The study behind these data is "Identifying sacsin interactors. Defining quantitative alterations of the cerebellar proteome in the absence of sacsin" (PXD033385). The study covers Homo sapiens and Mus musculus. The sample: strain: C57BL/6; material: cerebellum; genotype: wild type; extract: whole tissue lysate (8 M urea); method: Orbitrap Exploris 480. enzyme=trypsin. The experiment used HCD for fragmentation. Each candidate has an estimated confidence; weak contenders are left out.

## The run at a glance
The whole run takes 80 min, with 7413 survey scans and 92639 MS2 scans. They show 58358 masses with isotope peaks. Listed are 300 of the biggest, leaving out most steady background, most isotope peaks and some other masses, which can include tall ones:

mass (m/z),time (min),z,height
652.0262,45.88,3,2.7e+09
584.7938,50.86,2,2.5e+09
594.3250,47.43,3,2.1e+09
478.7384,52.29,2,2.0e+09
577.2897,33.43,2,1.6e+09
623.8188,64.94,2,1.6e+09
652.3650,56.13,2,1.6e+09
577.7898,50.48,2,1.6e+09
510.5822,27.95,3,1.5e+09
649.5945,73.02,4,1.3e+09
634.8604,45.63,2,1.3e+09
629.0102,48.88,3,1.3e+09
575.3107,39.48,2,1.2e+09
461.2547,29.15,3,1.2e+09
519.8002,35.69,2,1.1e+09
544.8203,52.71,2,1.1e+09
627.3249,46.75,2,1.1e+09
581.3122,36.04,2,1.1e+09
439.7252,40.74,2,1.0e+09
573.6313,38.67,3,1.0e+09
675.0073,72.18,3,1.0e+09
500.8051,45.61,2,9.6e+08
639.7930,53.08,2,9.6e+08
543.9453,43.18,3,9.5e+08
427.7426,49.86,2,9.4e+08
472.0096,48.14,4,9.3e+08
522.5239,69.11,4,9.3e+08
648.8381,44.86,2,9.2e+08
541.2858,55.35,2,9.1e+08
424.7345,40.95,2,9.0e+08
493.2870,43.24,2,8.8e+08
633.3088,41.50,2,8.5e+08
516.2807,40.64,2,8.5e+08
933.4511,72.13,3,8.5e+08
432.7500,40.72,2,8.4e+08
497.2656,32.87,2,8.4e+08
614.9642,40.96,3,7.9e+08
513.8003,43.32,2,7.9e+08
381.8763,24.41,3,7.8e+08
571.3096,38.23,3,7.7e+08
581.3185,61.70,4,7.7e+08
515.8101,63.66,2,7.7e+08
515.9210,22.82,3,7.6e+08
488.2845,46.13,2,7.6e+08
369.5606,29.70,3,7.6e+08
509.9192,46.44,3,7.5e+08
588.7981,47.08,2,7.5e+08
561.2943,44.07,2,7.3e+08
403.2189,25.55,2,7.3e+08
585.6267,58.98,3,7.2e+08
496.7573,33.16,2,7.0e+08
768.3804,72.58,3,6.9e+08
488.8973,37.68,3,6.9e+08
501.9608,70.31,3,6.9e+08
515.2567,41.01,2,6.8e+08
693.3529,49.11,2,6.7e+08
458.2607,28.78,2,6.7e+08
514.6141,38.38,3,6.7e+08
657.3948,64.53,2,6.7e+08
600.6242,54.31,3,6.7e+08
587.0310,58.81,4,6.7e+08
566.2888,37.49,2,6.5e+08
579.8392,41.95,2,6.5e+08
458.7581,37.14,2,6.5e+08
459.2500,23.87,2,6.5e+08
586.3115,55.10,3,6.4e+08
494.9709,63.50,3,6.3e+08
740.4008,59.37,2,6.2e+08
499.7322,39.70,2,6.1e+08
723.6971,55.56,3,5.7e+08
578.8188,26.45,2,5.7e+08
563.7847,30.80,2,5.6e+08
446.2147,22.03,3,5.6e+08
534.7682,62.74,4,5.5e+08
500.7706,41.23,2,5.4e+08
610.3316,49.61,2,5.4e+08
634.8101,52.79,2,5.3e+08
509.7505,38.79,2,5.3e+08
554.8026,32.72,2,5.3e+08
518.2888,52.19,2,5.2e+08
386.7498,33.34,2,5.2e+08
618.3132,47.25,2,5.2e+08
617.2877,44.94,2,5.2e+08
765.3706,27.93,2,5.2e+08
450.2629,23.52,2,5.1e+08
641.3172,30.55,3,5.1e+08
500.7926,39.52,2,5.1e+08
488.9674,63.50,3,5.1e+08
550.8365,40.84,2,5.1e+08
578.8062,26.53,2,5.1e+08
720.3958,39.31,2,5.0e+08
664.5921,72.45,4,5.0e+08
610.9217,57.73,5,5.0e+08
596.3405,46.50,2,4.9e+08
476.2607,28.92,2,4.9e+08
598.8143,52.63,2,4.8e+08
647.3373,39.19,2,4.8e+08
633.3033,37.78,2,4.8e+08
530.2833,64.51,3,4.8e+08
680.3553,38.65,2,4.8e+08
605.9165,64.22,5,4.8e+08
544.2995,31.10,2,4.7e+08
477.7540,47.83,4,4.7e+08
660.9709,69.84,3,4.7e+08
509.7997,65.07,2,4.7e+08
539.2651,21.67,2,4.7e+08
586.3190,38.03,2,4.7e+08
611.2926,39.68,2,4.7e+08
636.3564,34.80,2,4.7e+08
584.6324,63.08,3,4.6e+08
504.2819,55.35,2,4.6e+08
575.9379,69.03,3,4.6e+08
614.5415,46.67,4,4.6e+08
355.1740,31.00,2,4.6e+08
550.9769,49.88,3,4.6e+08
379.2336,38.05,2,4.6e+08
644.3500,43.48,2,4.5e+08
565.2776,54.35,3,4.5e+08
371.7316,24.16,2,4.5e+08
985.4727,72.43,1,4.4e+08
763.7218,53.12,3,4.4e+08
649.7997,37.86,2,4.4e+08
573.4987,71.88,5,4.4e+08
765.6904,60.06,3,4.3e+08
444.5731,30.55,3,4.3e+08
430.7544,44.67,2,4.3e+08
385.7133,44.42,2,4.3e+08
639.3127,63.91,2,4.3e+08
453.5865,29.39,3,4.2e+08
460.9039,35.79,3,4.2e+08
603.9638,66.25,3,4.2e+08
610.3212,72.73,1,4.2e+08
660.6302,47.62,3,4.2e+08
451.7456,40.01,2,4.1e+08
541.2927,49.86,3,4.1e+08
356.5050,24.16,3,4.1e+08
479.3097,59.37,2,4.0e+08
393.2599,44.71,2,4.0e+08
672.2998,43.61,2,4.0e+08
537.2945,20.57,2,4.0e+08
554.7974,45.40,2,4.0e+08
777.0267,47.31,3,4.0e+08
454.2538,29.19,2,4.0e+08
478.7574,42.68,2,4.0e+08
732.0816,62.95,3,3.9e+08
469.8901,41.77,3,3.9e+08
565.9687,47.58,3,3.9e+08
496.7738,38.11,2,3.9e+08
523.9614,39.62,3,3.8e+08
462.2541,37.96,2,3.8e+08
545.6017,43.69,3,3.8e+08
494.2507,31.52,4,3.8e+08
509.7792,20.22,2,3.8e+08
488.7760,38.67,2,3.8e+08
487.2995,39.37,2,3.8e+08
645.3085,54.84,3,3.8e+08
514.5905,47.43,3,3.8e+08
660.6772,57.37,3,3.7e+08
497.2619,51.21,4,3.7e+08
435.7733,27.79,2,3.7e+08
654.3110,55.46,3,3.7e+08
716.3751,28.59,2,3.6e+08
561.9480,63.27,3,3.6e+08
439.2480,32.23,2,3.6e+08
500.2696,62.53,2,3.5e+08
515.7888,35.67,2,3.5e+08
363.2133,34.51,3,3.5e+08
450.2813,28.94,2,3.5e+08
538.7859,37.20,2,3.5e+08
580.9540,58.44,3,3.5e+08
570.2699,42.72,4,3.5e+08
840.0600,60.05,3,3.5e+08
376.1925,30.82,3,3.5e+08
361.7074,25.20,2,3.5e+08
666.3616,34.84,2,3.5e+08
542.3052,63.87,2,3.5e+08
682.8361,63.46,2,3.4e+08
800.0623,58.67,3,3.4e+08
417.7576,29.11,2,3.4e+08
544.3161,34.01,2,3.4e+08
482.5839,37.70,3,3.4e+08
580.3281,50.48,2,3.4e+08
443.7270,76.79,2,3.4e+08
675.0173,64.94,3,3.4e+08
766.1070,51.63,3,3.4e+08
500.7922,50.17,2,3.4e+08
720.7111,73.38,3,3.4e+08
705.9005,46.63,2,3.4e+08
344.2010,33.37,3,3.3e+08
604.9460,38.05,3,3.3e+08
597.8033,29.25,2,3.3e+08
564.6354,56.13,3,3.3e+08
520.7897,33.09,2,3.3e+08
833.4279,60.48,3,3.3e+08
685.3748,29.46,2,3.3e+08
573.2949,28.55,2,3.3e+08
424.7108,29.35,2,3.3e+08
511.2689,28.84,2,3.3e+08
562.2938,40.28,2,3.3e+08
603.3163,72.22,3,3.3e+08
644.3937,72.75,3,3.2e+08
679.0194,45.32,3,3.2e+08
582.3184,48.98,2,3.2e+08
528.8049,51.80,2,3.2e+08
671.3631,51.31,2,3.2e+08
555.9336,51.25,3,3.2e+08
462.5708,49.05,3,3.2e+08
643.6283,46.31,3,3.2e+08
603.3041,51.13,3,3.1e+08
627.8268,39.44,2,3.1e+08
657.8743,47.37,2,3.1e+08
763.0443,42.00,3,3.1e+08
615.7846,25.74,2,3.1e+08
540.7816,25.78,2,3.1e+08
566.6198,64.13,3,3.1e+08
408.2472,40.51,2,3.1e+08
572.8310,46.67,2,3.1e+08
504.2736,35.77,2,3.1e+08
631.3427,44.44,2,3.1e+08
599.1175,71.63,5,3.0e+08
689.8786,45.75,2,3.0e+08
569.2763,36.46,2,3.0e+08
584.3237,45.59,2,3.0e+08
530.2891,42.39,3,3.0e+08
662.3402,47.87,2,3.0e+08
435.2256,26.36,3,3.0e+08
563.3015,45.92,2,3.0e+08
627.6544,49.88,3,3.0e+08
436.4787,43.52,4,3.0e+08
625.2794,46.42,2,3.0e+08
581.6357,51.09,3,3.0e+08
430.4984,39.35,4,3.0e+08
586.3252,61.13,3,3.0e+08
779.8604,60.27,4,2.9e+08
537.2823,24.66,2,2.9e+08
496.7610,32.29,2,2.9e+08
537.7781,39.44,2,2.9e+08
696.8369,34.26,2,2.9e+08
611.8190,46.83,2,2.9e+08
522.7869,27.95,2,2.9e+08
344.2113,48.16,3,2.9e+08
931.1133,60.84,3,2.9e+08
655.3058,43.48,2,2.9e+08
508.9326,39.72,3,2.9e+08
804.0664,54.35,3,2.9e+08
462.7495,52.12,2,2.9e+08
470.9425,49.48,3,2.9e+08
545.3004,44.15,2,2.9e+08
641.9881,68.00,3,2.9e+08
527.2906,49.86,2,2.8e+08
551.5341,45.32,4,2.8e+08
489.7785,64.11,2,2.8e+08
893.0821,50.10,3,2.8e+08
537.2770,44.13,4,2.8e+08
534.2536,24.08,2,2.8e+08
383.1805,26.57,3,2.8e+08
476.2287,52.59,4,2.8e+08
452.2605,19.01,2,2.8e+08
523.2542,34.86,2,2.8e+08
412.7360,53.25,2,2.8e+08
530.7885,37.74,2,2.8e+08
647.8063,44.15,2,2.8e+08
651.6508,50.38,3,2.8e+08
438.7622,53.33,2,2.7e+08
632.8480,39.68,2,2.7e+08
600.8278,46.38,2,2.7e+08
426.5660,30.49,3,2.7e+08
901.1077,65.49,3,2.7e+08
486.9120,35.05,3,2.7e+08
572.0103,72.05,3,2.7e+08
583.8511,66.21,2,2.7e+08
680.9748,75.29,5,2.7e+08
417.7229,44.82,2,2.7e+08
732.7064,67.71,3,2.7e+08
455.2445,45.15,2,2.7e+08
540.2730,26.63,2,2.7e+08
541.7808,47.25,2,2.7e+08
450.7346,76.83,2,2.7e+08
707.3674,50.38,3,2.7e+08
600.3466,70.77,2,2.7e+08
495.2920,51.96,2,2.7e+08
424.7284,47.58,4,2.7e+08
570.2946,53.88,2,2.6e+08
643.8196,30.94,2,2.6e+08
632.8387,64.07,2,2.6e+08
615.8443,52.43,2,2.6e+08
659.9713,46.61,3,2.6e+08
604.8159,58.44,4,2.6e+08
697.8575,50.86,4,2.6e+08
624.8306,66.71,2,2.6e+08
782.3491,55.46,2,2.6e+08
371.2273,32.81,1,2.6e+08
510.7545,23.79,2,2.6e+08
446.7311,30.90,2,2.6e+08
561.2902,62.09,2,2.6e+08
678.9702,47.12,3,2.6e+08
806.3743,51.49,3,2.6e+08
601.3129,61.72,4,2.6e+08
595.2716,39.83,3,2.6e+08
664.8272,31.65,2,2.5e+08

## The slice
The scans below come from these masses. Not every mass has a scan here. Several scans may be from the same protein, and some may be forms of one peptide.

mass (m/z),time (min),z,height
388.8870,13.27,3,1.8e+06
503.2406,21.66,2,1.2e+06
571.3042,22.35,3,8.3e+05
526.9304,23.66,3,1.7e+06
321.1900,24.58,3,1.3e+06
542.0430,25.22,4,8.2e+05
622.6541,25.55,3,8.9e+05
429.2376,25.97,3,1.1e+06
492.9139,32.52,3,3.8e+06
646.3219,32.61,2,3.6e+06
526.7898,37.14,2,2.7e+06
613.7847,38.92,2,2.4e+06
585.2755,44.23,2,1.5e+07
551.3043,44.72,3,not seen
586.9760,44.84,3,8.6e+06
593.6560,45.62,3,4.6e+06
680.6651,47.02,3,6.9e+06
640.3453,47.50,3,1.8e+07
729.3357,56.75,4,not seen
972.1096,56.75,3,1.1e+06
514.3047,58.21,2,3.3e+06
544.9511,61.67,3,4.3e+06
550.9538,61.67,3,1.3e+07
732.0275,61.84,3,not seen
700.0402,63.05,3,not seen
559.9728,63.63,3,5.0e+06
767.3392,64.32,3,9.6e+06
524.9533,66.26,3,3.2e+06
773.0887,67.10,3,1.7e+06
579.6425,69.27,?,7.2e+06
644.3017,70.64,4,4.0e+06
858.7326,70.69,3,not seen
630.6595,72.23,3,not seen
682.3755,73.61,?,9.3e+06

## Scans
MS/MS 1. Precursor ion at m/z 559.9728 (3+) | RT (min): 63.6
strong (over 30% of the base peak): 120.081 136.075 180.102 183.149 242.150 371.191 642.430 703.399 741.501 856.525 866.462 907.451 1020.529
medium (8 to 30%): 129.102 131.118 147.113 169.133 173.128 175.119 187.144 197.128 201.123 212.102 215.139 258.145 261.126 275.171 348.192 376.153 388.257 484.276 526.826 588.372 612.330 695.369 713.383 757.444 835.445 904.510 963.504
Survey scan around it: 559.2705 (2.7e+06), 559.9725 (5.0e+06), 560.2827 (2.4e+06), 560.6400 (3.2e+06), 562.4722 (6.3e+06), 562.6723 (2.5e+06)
Possible peptides: {"LQELQTVYDTVLQK": "confident"}
Source protein: Nesprin-1 (Syne1, Q6ZWR6)
Ion assignments: 129.102 y_1-H2O, 136.075 imm(Y), 147.113 y_1, 242.150 b_2, 258.145 y_2-NH3, 275.171 y_2, 371.191 b_3, 388.257 y_3, 484.276 b_4, 588.372 y_5, 612.330 b_5, 695.369 b_6-H2O, 703.399 y_6, 713.383 b_6, 866.462 y_7

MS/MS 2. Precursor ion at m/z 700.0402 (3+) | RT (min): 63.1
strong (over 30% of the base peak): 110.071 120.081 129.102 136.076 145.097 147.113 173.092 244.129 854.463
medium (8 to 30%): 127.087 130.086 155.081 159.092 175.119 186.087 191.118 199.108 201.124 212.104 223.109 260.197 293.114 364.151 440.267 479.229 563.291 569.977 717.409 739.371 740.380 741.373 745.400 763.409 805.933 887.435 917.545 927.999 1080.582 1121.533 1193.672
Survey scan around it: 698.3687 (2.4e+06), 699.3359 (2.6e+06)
Possible peptides: {"TAAFPSSSGVIYTVAKEELK": "possible", "TAAFPSSSGVLYTVAKEELK": "possible"}
Source protein: Nesprin-1 (Syne1, Q6ZWR6)
Ion assignments (best match): 120.081 imm(F), 129.102 y_1-H2O, 130.086 y_1-NH3, 136.076 imm(Y), 145.097 a_2, 147.113 y_1, 155.081 b_2-H2O, 173.092 b_2, 201.124 internal TV, 244.129 b_3, 260.197 y_2, 717.409 y_6, 805.933 y_15++, 854.463 y_16++, 887.435 b_10-H2O, 917.545 y_8, 927.999 y_17++, 1080.582 y_9, 1193.672 y_10

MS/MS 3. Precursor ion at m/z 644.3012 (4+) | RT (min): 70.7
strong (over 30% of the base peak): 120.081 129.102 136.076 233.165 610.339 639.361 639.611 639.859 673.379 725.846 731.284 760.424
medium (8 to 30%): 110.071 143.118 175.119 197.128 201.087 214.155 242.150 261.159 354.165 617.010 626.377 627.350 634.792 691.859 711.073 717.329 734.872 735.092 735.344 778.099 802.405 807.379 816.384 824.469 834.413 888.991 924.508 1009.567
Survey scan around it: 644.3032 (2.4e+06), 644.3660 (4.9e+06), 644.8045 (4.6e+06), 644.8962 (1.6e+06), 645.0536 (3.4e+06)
Possible peptides: {"QGLYRHPWDDISYVLPEHMSM": "possible"}
Source protein: ATP-citrate synthase (Acly, Q91V92), if the peptide is right
Ion assignments: 110.071 imm(H), 136.076 imm(Y), 634.792 b_10++, 725.846 b_12-H2O++, 731.284 y_6, 807.379 b_13-H2O++, 816.384 b_13++

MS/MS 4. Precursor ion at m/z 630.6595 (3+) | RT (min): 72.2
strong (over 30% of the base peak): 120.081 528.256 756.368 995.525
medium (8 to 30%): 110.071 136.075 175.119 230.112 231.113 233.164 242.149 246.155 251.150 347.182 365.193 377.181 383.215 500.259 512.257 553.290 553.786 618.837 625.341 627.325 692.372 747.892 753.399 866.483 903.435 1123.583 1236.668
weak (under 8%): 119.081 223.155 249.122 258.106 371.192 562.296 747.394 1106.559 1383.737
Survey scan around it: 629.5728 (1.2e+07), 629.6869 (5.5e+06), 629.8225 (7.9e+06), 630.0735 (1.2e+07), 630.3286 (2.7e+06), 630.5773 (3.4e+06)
Possible peptides: {"QEMKHLQQLIEEAHR": "confident"}
Source protein: Nesprin-1 (Syne1, Q6ZWR6)
Ion assignments: 110.071 imm(H), 175.119 y_1, 230.112 a_2, 258.106 b_2, 383.215 y_3, 512.257 y_4, 553.290 y_9-H2O++, 553.786 y_9-NH3++, 562.296 y_9++, 618.837 y_10++, 625.341 b_10++, 995.525 y_8, 1106.559 y_9-NH3, 1123.583 y_9, 1236.668 y_10

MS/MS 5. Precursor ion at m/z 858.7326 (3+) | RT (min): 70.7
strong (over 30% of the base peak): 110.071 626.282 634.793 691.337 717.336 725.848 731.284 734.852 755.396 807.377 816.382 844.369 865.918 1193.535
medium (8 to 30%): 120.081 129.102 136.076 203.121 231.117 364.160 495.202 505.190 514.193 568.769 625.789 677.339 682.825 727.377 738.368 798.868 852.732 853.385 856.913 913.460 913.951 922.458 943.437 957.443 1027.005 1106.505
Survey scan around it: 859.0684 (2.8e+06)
Possible peptides: {"QGLYRHPWDDISYVLPEHMSM": "probable"}
Source protein: ATP-citrate synthase (Acly, Q91V92)
Ion assignments: 110.071 imm(H), 136.076 imm(Y), 364.160 internal PEH, 495.202 internal PEHM, 505.190 y_4, 514.193 internal PWDD, 568.769 b_9-NH3++, 625.789 b_10-H2O++, 626.282 b_10-NH3++, 634.793 b_10++, 682.825 b_11-NH3++, 691.337 b_11++, 725.848 b_12-H2O++, 731.284 y_6, 734.852 b_12++, 738.368 b_6-NH3, 755.396 b_6, 807.377 b_13-H2O++, 816.382 b_13++, 844.369 y_7, 852.732 precursor-H2O+++, 856.913 b_14-H2O++, 865.918 b_14++, 913.460 b_15-H2O++, 913.951 b_15-NH3++, 922.458 b_15++, 943.437 y_8, 1106.505 y_9, 1193.535 y_10

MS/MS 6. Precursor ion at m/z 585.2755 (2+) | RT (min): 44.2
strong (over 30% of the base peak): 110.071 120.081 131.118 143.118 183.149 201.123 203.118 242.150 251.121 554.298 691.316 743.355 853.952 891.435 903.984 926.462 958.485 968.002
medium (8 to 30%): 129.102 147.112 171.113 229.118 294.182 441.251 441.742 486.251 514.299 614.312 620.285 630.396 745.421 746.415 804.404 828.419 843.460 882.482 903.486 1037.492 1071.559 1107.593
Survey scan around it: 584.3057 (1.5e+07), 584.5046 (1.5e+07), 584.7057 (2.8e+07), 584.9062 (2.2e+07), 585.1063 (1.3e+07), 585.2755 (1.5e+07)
Possible peptides: {"FMSIAEQMGR": "probable"}
Source protein: 5-oxoprolinase (Oplah, Q8K010)
Ion assignments: 120.081 imm(F), 251.121 a_2, 620.285 y_5, 691.316 y_6, 804.404 y_7, 891.435 y_8

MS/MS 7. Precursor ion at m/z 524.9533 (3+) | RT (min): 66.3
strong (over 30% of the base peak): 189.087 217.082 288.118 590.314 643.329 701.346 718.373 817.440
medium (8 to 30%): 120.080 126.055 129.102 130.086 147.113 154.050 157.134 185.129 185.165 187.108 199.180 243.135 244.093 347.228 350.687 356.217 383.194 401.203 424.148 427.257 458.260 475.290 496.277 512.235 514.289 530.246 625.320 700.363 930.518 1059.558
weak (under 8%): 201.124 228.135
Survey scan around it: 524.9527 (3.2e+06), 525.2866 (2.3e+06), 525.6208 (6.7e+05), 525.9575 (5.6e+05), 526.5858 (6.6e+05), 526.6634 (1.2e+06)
Possible peptides: {"SEALLELVQDQSLK": "confident"}
Source protein: Nesprin-1 (Syne1, Q6ZWR6)
Ion assignments: 129.102 y_1-H2O, 130.086 y_1-NH3, 147.113 y_1, 157.134 internal AL-CO, 185.129 internal AL, 189.087 a_2, 201.124 internal SL, 217.082 b_2, 228.135 internal VQ, 243.135 internal LE, 244.093 internal QD, 288.118 b_3, 347.228 y_3, 350.687 y_6-H2O++, 356.217 internal LLE, 383.194 b_4-H2O, 401.203 b_4, 427.257 internal EALL, 458.260 y_4-NH3, 475.290 y_4, 496.277 b_5-H2O, 514.289 b_5, 590.314 y_5, 625.320 b_6-H2O, 643.329 b_6, 700.363 y_6-H2O, 701.346 y_6-NH3, 718.373 y_6, 817.440 y_7, 930.518 y_8, 1059.558 y_9

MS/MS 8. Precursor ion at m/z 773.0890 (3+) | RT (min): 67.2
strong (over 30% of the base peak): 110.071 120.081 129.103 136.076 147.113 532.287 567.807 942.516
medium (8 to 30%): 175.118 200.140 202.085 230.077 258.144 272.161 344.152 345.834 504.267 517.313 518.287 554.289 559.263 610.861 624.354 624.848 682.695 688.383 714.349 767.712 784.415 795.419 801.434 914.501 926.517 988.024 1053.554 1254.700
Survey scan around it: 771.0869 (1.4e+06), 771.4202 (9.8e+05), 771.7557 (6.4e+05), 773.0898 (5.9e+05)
Possible peptides: {"TGLAFHSVIHAIQPELVDLEK": "confident"}
Source protein: Nesprin-1 (Syne1, Q6ZWR6)
Ion assignments: 110.071 imm(H), 120.081 imm(F), 129.103 y_1-H2O, 147.113 y_1, 258.144 y_2-H2O, 272.161 b_3, 504.267 y_4, 532.287 b_10++, 567.807 b_11++, 624.354 b_12++, 688.383 b_13++, 714.349 b_7, 795.419 b_8-H2O, 801.434 b_15++, 914.501 y_16++, 926.517 b_9, 942.516 y_8, 988.024 y_17++, 1053.554 y_9-NH3, 1254.700 y_11

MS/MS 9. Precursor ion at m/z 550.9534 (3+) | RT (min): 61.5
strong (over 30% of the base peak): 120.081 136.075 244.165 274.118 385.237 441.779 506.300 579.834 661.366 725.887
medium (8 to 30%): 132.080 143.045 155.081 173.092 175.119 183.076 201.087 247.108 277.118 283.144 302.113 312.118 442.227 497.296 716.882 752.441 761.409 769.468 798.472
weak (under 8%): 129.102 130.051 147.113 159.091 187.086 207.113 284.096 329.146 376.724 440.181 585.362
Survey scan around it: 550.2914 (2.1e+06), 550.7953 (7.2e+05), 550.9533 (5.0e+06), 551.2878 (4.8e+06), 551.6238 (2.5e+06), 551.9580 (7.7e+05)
Possible peptides: {"EAEYFELPELVRR": "confident"}
Source protein: BTB/POZ domain-containing protein KCTD12 (Kctd12, Q6WVG3)
Ion assignments: 120.081 imm(F), 136.075 imm(Y), 173.092 a_2, 175.119 y_1, 183.076 b_2-H2O, 201.087 b_2, 277.118 internal FE, 312.118 b_3-H2O, 376.724 y_6-NH3++, 385.237 y_6++, 440.181 internal EYF, 441.779 y_7++, 497.296 y_8-H2O++, 506.300 y_8++, 579.834 y_9++, 661.366 y_10++, 716.882 y_11-H2O++, 725.887 y_11++, 752.441 y_6-NH3, 761.409 y_12++, 769.468 y_6

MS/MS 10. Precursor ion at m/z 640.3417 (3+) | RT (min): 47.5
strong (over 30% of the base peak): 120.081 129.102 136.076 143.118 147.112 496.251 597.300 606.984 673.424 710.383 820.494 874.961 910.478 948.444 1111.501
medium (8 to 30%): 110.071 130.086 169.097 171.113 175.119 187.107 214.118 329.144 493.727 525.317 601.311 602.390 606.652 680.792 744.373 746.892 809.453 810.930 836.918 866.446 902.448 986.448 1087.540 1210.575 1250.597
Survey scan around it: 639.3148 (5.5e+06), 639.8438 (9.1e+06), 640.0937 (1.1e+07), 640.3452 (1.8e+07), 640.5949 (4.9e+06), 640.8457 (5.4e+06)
Possible peptides: {"VAQQC[Carbamidomethyl]RENIFAIQTLK": "confident"}
Source protein: Epsin-2 (Epn2, Q8CHU3)
Ion assignments: 120.081 imm(F), 129.102 y_1-H2O, 130.086 y_1-NH3, 143.118 a_2, 147.112 y_1, 171.113 b_2, 493.727 b_8++, 602.390 y_5, 673.424 y_6, 810.930 y_13++, 820.494 y_7, 866.446 y_14-NH3++, 874.961 y_14++, 910.478 y_15++, 986.448 b_8

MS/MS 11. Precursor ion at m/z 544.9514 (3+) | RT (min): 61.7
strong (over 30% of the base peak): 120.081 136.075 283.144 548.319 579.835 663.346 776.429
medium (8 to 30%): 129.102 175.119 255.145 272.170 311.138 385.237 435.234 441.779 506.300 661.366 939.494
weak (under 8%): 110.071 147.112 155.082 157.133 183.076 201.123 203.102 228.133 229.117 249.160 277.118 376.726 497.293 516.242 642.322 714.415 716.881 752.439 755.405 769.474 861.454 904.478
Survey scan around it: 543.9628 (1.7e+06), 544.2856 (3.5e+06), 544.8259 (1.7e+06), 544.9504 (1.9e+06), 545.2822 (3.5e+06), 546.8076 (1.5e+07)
Relative to scan 9, this peptide measures about 18.01 Da lighter. Shared peaks include that scan's y_1, y_6, y_6++, y_7++, y_8++, y_9++ and y_10++. Moved by the same mass, divided by the ion's charge: that scan's y_11++ to 716.881.
Possible peptides: {"EAE[Dehydrated]YFELPELVRR": "probable", "E[Dehydrated]AEYFELPELVRR": "unlikely"}
Source protein: BTB/POZ domain-containing protein KCTD12 (Kctd12, Q6WVG3)
Ion assignments (best match): 120.081 imm(F), 136.075 imm(Y), 175.119 y_1, 183.076 b_2-H2O, 277.118 internal FE, 283.144 internal YF-CO, 311.138 internal YF, 376.726 y_6-NH3++, 385.237 y_6++, 441.779 y_7++, 497.293 y_8-H2O++, 506.300 y_8++, 579.835 y_9++, 661.366 y_10++, 716.881 y_11++, 752.439 y_6-NH3, 769.474 y_6

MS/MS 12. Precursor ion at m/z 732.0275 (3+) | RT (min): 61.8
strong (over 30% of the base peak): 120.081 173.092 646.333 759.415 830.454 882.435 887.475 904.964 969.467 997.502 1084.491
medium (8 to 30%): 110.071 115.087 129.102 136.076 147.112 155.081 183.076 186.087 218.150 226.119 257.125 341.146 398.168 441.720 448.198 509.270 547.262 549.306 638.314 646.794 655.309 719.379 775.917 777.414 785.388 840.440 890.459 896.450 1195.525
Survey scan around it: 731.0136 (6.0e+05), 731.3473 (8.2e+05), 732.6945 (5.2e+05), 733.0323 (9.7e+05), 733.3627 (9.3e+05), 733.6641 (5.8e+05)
Possible peptides: {"EAGQEELRTQFQDIMTVAK": "probable"}
Source protein: Nesprin-1 (Syne1, Q6ZWR6)
Ion assignments: 120.081 imm(F), 129.102 y_1-H2O, 147.112 y_1, 173.092 a_2, 183.076 b_2-H2O, 218.150 y_2, 257.125 internal AGQ, 549.306 y_5, 719.379 y_12++, 775.917 y_13++, 777.414 y_7, 840.440 y_14++, 896.450 y_15-NH3++, 904.964 y_15++, 997.502 y_17++
Likely also present: YFHVVIAGPQDSPFEGGTFK, 3+, precursor 732.70. Ions: 448.198 b_3, 509.270 y_5, 547.262 b_4, 638.314 y_6, 646.333 b_5, 759.415 b_6, 830.454 b_7, 882.435 y_8, 887.475 b_8, 969.467 y_9, 1084.491 y_10

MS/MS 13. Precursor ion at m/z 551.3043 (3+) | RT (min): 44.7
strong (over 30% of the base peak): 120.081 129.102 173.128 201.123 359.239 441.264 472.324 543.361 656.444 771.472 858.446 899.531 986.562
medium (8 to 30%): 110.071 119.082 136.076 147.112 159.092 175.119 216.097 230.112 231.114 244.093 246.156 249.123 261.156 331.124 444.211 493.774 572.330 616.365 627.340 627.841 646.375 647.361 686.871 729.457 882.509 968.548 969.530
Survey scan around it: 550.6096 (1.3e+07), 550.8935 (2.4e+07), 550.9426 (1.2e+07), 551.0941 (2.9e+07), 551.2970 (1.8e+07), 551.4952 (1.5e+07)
Possible peptides: {"QVHESLTQLELINK": "probable"}
Source protein: Nesprin-1 (Syne1, Q6ZWR6)
Ion assignments: 110.071 imm(H), 129.102 y_1-H2O, 147.112 y_1, 261.156 y_2, 616.365 y_5, 729.457 y_6
Likely also present: ISQDLALIAR, 2+, precursor 550.33. Ions: 175.119 y_1, 201.123 b_2, 246.156 y_2, 359.239 y_3, 444.211 b_4, 472.324 y_4, 543.361 y_5, 656.444 y_6, 771.472 y_7, 899.531 y_8, 986.562 y_9

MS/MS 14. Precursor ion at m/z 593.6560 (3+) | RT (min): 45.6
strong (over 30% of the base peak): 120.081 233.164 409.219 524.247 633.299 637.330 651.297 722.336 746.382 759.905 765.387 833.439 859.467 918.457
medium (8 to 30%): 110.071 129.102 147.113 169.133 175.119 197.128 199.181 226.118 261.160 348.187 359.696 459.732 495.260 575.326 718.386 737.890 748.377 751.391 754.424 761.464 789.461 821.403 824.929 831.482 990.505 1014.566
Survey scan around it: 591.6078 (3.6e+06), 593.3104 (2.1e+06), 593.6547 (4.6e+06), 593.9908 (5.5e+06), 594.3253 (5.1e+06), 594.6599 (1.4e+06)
Possible peptides: {"LFTIRGTPQQIDYAR": "confident"}
Source protein: Far upstream element-binding protein 1 (Fubp1, Q91WJ8)
Ion assignments: 120.081 imm(F), 175.119 y_1, 226.118 internal PQ, 233.164 a_2, 261.160 b_2, 409.219 y_3, 524.247 y_4, 637.330 y_5, 751.391 y_13-NH3++, 759.905 y_13++, 761.464 a_7, 765.387 y_6, 789.461 b_7, 824.929 y_14-NH3++, 833.439 y_14++, 990.505 y_8, 1014.566 b_9
Likely also present: FAREEIIPVAPEYDK, 3+, precursor 592.98. Ions: 147.113 y_1, 633.299 b_5, 651.297 y_5, 722.336 y_6, 746.382 b_6, 821.403 y_7, 859.467 b_7, 918.457 y_8

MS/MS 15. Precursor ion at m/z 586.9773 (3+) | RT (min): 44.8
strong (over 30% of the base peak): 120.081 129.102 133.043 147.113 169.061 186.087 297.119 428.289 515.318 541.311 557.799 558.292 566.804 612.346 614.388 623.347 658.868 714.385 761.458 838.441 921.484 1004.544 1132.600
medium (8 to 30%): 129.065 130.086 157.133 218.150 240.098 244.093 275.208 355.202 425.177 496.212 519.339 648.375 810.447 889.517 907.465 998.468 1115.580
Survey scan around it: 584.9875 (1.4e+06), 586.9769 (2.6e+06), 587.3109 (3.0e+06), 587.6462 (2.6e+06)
Possible peptides: {"EGQQAIQDQLEMLKK": "probable"}
Source protein: Nesprin-1 (Syne1, Q6ZWR6)
Ion assignments: 129.102 y_1-H2O, 130.086 y_1-NH3, 147.113 y_1, 169.061 b_2-H2O, 186.087 internal GQ, 244.093 internal QD, 275.208 y_2, 297.119 b_3-H2O, 425.177 b_4-H2O, 496.212 b_5-H2O, 557.799 y_9-H2O++, 558.292 y_9-NH3++, 566.804 y_9++, 623.347 y_10++, 648.375 y_5, 658.868 y_11++, 714.385 y_12-NH3++, 761.458 y_6, 889.517 y_7, 1004.544 y_8, 1115.580 y_9-NH3, 1132.600 y_9

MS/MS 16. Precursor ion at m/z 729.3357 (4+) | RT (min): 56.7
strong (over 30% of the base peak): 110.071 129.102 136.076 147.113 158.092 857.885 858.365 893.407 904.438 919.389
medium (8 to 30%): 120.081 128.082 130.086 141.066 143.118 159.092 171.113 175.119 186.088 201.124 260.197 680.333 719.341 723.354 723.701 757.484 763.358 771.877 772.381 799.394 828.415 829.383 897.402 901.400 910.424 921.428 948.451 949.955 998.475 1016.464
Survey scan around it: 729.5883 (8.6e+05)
Possible peptides: {"NAFERGEDPLAGDQNDHDMDSIAGVLK": "probable"}
Source protein: SLIT-ROBO Rho GTPase-activating protein 2 (Srgap2, Q91Z67)
Ion assignments: 110.071 imm(H), 120.081 imm(F), 129.102 y_1-H2O, 130.086 y_1-NH3, 147.113 y_1, 158.092 a_2, 186.088 b_2, 201.124 internal SI, 260.197 y_2, 763.358 y_14-NH3++, 771.877 y_14++, 772.381 y_14++ M+1, 829.383 y_15++, 857.885 y_16++, 893.407 y_17++, 910.424 y_25+++, 919.389 b_8, 949.955 y_18++, 998.475 y_19++

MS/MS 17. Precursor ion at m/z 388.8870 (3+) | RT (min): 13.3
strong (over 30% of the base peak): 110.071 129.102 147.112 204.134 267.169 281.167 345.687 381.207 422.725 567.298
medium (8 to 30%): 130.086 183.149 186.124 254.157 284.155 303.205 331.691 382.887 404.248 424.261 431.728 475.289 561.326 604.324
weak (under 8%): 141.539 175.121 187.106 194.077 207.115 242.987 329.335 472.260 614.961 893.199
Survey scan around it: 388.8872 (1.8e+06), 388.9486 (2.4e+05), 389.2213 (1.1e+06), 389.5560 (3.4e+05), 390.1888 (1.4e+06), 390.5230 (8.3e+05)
Possible peptides: {"PRLGHEATVGK": "confident"}
Source protein: ATP-citrate synthase (Acly, Q91V92)
Ion assignments: 110.071 imm(H), 129.102 y_1-H2O, 130.086 y_1-NH3, 147.112 y_1, 175.121 b_3-H2O++, 186.124 y_2-H2O, 187.106 y_2-NH3, 204.134 y_2, 254.157 b_2, 281.167 b_5++, 303.205 y_3, 345.687 b_6++, 381.207 b_7++, 382.887 precursor-H2O+++, 404.248 y_4, 422.725 b_8-H2O++, 424.261 b_4, 431.728 b_8++, 472.260 b_9-H2O++, 475.289 y_5, 561.326 b_5, 604.324 y_6

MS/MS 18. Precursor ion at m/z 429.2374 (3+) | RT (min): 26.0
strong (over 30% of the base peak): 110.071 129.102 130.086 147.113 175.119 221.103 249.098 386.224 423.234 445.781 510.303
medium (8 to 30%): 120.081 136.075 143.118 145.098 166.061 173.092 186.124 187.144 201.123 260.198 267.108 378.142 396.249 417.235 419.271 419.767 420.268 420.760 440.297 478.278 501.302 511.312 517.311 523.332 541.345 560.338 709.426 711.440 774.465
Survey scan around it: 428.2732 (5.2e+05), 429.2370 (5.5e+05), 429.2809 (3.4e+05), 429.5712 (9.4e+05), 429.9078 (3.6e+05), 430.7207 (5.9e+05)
Possible peptides: {"EHEVTIFVRR": "probable"}
Source protein: ATP-citrate synthase (Acly, Q91V92)
Ion assignments: 110.071 imm(H), 120.081 imm(F), 175.119 y_1, 201.123 internal VT, 249.098 b_2-H2O, 267.108 b_2, 378.142 b_3-H2O, 386.224 y_9+++, 396.249 y_6++, 423.234 precursor-H2O+++, 445.781 y_7++, 501.302 y_8-H2O++, 510.303 y_8++, 774.465 y_6-NH3

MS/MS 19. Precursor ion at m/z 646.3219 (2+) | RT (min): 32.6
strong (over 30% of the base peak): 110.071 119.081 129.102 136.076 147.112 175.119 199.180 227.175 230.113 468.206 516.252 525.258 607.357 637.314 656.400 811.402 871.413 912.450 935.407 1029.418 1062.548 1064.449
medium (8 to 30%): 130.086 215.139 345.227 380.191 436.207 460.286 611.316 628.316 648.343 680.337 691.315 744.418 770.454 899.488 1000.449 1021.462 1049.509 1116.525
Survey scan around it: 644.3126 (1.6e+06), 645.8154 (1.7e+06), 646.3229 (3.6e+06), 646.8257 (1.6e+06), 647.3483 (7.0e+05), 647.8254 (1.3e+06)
Possible peptides: {"EIHTYMEQLK": "confident"}
Source protein: Nesprin-1 (Syne1, Q6ZWR6)
Ion assignments: 110.071 imm(H), 129.102 y_1-H2O, 130.086 y_1-NH3, 136.076 imm(Y), 147.112 y_1, 215.139 a_2, 380.191 b_3, 516.252 y_8-H2O++, 525.258 y_8++, 637.314 precursor-H2O++, 648.343 y_5, 811.402 y_6, 912.450 y_7, 1049.509 y_8

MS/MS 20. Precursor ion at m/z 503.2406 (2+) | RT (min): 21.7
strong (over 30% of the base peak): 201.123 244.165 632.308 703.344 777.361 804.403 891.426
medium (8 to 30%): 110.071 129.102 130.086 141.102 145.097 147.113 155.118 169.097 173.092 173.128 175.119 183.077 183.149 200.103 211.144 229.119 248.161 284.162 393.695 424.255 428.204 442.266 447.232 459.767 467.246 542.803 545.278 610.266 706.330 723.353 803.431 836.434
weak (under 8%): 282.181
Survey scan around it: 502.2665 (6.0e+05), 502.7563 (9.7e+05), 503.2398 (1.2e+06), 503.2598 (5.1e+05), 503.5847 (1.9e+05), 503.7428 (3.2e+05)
Possible peptides: {"DIADDEVTK": "confident"}
Source protein: Nesprin-1 (Syne1, Q6ZWR6)
Ion assignments: 129.102 y_1-H2O, 130.086 y_1-NH3, 147.113 y_1, 201.123 a_2, 229.119 b_2, 248.161 y_2, 706.330 y_6, 777.361 y_7

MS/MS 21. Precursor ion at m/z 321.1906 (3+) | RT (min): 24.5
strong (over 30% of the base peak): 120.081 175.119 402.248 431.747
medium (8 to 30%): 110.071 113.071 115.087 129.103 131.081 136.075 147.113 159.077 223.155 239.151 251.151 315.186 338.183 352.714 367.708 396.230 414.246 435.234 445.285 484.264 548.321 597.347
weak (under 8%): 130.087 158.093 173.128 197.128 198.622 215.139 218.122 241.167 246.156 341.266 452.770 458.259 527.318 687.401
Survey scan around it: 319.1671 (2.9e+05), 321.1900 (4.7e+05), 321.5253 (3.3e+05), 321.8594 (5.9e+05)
Possible peptides: {"GTVRLPYR": "confident"}
Source protein: Sodium/calcium exchanger 2 (Slc8a2, Q8K596)
Ion assignments: 131.081 a_2, 136.075 imm(Y), 158.093 y_1-NH3, 159.077 b_2, 175.119 y_1, 198.622 b_4-H2O++, 218.122 y_3++, 315.186 precursor-H2O+++, 338.183 y_2, 352.714 y_5++, 396.230 b_4-H2O, 402.248 y_6++, 414.246 b_4, 435.234 y_3, 452.770 y_7++, 548.321 y_4, 687.401 y_5-NH3

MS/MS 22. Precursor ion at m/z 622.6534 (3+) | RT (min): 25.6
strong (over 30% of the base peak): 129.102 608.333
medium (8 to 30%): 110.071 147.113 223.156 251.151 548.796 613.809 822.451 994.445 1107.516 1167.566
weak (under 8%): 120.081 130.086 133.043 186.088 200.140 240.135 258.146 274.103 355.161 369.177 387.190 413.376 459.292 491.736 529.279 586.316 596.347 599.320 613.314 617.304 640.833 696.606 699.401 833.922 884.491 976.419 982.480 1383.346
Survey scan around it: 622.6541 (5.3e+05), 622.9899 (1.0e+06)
Possible peptides: {"AKGDTLIGQC[Carbamidomethyl]PEHLQAK": "confident"}
Source protein: Nesprin-1 (Syne1, Q6ZWR6)
Ion assignments: 110.071 imm(H), 120.081 b_3-H2O++, 129.102 y_1-H2O, 130.086 y_1-NH3, 133.043 imm(C(cam)), 147.113 y_1, 200.140 b_2, 240.135 b_3-NH3, 274.103 internal GDT, 355.161 b_4-NH3, 387.190 internal GDTL, 459.292 y_4, 491.736 y_8++, 586.316 b_6, 596.347 y_5, 640.833 y_11++, 699.401 b_7, 822.451 y_7, 833.922 y_15++, 884.491 b_9, 982.480 y_8, 1167.566 y_10

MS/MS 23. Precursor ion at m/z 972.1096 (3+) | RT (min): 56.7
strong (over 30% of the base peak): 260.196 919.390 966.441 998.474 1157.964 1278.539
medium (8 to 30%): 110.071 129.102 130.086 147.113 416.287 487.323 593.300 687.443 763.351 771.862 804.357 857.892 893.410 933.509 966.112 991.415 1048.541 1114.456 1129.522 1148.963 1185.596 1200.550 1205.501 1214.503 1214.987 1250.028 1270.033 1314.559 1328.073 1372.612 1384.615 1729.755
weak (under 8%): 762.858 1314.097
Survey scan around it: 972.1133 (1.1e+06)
The same neutral mass as scan 16, in a different charge state and at about the same time. Recurring here: scan 16's b_8, y_1, y_2, y_14++, y_16++, y_17++ and y_19++.
Possible peptides: {"NAFERGEDPLAGDQNDHDMDSIAGVLK": "confident"}
Source protein: SLIT-ROBO Rho GTPase-activating protein 2 (Srgap2, Q91Z67)
Ion assignments: 110.071 imm(H), 129.102 y_1-H2O, 130.086 y_1-NH3, 147.113 y_1, 260.196 y_2, 416.287 y_4, 487.323 y_5, 593.300 y_11++, 687.443 y_7, 762.858 y_14-H2O++, 763.351 y_14-NH3++, 771.862 y_14++, 804.357 b_7, 857.892 y_16++, 893.410 y_17++, 919.390 b_8, 933.509 y_9, 966.112 precursor-H2O+++, 966.441 precursor-NH3+++, 991.415 b_18++, 998.474 y_19++, 1048.541 y_10, 1114.456 b_20++, 1129.522 b_10, 1148.963 b_21-H2O++, 1157.964 b_21++, 1185.596 y_11, 1200.550 b_11, 1205.501 b_22-H2O++, 1214.503 b_22++, 1250.028 b_23++, 1270.033 b_24-NH3++, 1278.539 b_24++, 1328.073 b_25++, 1372.612 b_13, 1384.615 b_26++, 1729.755 b_16

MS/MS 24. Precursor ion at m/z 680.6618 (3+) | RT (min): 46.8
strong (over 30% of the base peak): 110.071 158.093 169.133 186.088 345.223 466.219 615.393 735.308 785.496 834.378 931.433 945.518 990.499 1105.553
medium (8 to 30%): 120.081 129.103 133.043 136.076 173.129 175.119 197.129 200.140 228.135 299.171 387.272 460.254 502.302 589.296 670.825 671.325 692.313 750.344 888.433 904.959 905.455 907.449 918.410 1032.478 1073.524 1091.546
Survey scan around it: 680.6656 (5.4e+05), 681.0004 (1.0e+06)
Possible peptides: {"QIHENQGQC[Carbamidomethyl]C[Carbamidomethyl]GLIDLVR": "confident"}
Source protein: Nesprin-1 (Syne1, Q6ZWR6)
Ion assignments: 110.071 imm(H), 133.043 imm(C(cam)), 158.093 y_1-NH3, 175.119 y_1, 387.272 y_3, 502.302 y_4, 615.393 y_5, 750.344 b_6, 785.496 y_7, 918.410 b_8-NH3, 945.518 y_8, 1105.553 y_9

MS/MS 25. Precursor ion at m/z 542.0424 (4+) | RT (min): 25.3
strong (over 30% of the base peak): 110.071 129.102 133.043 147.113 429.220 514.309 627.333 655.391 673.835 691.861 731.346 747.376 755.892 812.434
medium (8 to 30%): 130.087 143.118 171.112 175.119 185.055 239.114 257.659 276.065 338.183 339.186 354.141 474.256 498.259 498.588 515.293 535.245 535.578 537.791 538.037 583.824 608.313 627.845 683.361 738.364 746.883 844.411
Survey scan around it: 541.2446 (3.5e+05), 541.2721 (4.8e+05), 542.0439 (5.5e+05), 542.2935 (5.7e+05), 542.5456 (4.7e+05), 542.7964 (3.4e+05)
Possible peptides: {"RSQGIIQESHTQRDLLQR": "probable"}
Source protein: Nesprin-1 (Syne1, Q6ZWR6)
Ion assignments: 110.071 imm(H), 143.118 internal GI-CO, 171.112 internal GI, 175.119 y_1, 239.114 internal HT, 354.141 internal ESH, 429.220 b_4, 515.293 y_8++, 537.791 precursor-NH3++++, 538.037 precursor-NH3++++ M+1, 583.824 y_9++, 627.333 y_10++, 655.391 b_6, 691.861 y_11++, 746.883 y_12-H2O++, 747.376 y_12-NH3++, 755.892 y_12++, 812.434 y_13++

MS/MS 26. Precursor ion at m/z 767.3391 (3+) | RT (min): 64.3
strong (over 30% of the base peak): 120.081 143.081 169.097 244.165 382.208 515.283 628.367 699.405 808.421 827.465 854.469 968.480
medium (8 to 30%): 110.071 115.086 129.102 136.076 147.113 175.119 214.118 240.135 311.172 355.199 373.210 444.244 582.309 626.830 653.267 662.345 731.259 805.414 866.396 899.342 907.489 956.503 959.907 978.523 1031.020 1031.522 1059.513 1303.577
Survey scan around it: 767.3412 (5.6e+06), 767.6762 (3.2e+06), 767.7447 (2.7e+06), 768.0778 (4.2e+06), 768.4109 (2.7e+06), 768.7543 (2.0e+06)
Possible peptides: {"AAAPAPEEEMDECEQALAAEPK": "confident"}
Source protein: Elongation factor 1-gamma (Eef1g, Q9D8N0)
Ion assignments: 115.086 a_2, 129.102 y_1-H2O, 143.081 b_2, 147.113 y_1, 169.097 internal AP, 214.118 b_3, 240.135 internal AAP, 244.165 y_2, 311.172 b_4, 355.199 y_3-H2O, 373.210 y_3, 382.208 b_5, 444.244 y_4, 515.283 y_5, 628.367 y_6, 699.405 y_7, 731.259 internal PEEEMD, 827.465 y_8, 866.396 b_9, 956.503 y_9, 959.907 y_17++, 1059.513 y_10, 1303.577 y_12

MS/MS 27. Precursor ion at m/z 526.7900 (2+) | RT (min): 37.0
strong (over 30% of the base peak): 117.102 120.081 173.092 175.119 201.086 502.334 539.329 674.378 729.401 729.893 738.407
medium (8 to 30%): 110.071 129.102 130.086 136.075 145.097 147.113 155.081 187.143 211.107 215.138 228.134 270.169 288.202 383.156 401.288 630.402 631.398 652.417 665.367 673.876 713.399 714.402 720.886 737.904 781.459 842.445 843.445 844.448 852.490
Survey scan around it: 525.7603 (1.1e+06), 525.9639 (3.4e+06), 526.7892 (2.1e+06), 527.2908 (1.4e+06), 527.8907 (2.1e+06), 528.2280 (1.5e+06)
Possible peptides: {"EAAELPLGPR": "confident"}
Source protein: Nesprin-1 (Syne1, Q6ZWR6)
Ion assignments: 173.092 a_2, 175.119 y_1, 201.086 b_2, 270.169 y_5++, 383.156 b_4-H2O, 539.329 y_5, 652.417 y_6, 781.459 y_7, 852.490 y_8

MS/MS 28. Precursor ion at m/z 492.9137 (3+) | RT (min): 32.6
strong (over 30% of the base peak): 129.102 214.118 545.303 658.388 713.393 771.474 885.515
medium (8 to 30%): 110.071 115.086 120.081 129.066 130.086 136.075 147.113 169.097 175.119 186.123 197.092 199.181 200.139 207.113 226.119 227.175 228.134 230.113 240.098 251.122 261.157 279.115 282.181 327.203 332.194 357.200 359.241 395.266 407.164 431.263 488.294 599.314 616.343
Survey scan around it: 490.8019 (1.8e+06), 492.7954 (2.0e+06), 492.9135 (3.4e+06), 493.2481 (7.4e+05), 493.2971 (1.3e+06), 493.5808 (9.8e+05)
Possible peptides: {"MFTQQQPQELAR": "probable"}
Source protein: BTB/POZ domain-containing protein KCTD12 (Kctd12, Q6WVG3)
Ion assignments: 120.081 imm(F), 175.119 y_1, 251.122 a_2, 279.115 b_2, 357.200 y_6++, 359.241 y_3, 599.314 y_5-NH3, 616.343 y_5, 713.393 y_6

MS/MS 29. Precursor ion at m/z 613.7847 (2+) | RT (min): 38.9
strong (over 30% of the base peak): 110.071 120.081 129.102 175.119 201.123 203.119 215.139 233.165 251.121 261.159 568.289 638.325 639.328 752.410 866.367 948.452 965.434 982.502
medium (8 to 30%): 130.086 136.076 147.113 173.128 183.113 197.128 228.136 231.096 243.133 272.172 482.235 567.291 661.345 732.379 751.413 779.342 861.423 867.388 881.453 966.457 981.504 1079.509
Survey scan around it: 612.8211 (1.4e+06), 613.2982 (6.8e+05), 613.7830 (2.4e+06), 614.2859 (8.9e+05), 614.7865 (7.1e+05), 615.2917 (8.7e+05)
Possible peptides: {"FMSEATAQWR": "confident"}
Source protein: Nesprin-1 (Syne1, Q6ZWR6)
Ion assignments: 120.081 imm(F), 175.119 y_1, 251.121 a_2, 661.345 y_5, 732.379 y_6, 861.423 y_7, 866.367 b_8, 948.452 y_8

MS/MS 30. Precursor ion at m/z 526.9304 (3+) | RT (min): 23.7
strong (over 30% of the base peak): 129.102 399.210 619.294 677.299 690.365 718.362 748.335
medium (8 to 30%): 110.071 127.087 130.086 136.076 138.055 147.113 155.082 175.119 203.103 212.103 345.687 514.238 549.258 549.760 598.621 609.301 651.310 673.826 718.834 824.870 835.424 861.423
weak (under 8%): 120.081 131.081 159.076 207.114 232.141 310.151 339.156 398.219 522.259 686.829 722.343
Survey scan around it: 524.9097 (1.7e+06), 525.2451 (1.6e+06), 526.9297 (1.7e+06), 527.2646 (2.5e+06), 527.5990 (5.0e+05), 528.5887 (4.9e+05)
Possible peptides: {"NRYANVIAYDHSR": "confident"}
Source protein: Receptor-type tyrosine-protein phosphatase S (Ptprs, B0V2N1) (or a close relative)
Ion assignments: 110.071 imm(H), 136.076 imm(Y), 175.119 y_1, 310.151 b_5++, 339.156 y_5++, 399.210 y_3, 514.238 y_4, 619.294 b_5, 677.299 y_5, 690.365 a_6, 718.362 b_6, 748.335 y_6, 861.423 y_7

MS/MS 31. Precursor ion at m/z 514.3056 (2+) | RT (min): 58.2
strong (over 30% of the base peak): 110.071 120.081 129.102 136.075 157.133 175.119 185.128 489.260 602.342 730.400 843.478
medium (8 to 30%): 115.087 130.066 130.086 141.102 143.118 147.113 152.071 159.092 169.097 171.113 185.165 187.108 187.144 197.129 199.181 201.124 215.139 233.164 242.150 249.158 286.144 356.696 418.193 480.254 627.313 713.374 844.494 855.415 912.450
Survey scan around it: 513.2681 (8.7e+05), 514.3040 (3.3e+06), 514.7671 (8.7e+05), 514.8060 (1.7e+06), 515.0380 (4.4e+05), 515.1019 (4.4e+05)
Possible peptides: {"ALLQLWQR": "confident"}
Source protein: Nesprin-1 (Syne1, Q6ZWR6)
Ion assignments: 157.133 a_2, 159.092 imm(W), 175.119 y_1, 185.128 b_2, 242.150 internal LQ, 489.260 y_3, 602.342 y_4, 713.374 y_5-NH3, 730.400 y_5, 843.478 y_6

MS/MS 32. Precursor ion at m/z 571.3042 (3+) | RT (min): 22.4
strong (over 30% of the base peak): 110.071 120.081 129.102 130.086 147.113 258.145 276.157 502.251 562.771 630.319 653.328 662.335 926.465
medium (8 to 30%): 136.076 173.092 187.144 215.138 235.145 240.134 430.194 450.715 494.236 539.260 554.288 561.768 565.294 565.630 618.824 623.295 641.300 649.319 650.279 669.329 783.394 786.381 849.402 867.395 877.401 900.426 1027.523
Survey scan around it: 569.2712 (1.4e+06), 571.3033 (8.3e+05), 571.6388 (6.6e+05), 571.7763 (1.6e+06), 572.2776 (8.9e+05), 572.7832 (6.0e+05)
Possible peptides: {"RLLAEATSHQESIEK": "probable"}
Source protein: Nesprin-1 (Syne1, Q6ZWR6)
Ion assignments: 110.071 imm(H), 129.102 y_1-H2O, 130.086 y_1-NH3, 147.113 y_1, 258.145 y_2-H2O, 276.157 y_2, 565.294 precursor-H2O+++, 565.630 precursor-NH3+++, 618.824 b_11++, 653.328 b_12-H2O++, 662.335 b_12++, 783.394 b_14++

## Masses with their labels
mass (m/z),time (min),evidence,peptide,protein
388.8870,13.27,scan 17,PRLGHEATVGK,Acly
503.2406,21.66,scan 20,DIADDEVTK,Syne1
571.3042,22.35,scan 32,RLLAEATSHQESIEK,Syne1
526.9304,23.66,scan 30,NRYANVIAYDHSR,Ptprs (or a close relative)
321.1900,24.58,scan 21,GTVRLPYR,Slc8a2
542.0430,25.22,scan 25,RSQGIIQESHTQRDLLQR,Syne1
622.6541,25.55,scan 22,AKGDTLIGQC[Carbamidomethyl]PEHLQAK,Syne1
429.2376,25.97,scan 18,EHEVTIFVRR,Acly
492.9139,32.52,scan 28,MFTQQQPQELAR,Kctd12
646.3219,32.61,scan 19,EIHTYMEQLK,Syne1
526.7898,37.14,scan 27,EAAELPLGPR,Syne1
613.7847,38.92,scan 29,FMSEATAQWR,Syne1
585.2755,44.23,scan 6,FMSIAEQMGR,Oplah
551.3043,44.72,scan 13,QVHESLTQLELINK,Syne1
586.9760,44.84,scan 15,EGQQAIQDQLEMLKK,Syne1
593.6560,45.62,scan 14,LFTIRGTPQQIDYAR,Fubp1
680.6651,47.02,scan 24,QIHENQGQC[Carbamidomethyl]C[Carbamidomethyl]GLIDLVR,Syne1
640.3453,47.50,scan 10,VAQQC[Carbamidomethyl]RENIFAIQTLK,Epn2
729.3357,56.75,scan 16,NAFERGEDPLAGDQNDHDMDSIAGVLK,Srgap2
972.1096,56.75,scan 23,NAFERGEDPLAGDQNDHDMDSIAGVLK,Srgap2
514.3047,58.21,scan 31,ALLQLWQR,Syne1
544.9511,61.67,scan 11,EAE[Dehydrated]YFELPELVRR (site uncertain),Kctd12
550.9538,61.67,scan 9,EAEYFELPELVRR,Kctd12
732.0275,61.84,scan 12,EAGQEELRTQFQDIMTVAK,Syne1
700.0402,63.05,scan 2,TAAFPSSSGVIYTVAKEELK (I or L uncertain),Syne1
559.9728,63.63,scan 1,LQELQTVYDTVLQK,Syne1
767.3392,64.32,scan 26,AAAPAPEEEMDECEQALAAEPK,Eef1g
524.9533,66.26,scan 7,SEALLELVQDQSLK,Syne1
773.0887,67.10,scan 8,TGLAFHSVIHAIQPELVDLEK,Syne1
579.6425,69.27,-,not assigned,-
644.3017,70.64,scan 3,QGLYRHPWDDISYVLPEHMSM (uncertain),"Acly, if the peptide is right"
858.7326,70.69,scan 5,QGLYRHPWDDISYVLPEHMSM,Acly
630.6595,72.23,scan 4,QEMKHLQQLIEEAHR,Syne1
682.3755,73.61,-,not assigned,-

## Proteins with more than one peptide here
- Scans 1, 2, 4, 7, 8, 12, 13, 15, 19, 20, 22, 24, 25, 27, 29, 31 and 32: 17 peptides of Nesprin-1 (Syne1, Q6ZWR6). These scans cover residues 209-229, 586-595, 1400-1409, 2071-2087, 2696-2710, 2809-2827, 3787-3796, 3878-3891, 3983-3999, 4534-4547, 5079-5096, 5360-5374, 5754-5768, 7239-7246, 7276-7284, 8024-8043 and 8051-8064 of its 8799 residues.
- Scans 5, 17 and 18: 3 peptides of ATP-citrate synthase (Acly, Q91V92). These scans cover residues 87-97, 370-379 and 1071-1091 of its 1091 residues. Scan 3 may belong here too.
- Scans 9, 11 and 28: 2 peptides of BTB/POZ domain-containing protein KCTD12 (Kctd12, Q6WVG3). These scans cover residues 63-74 and 116-128 of its 327 residues.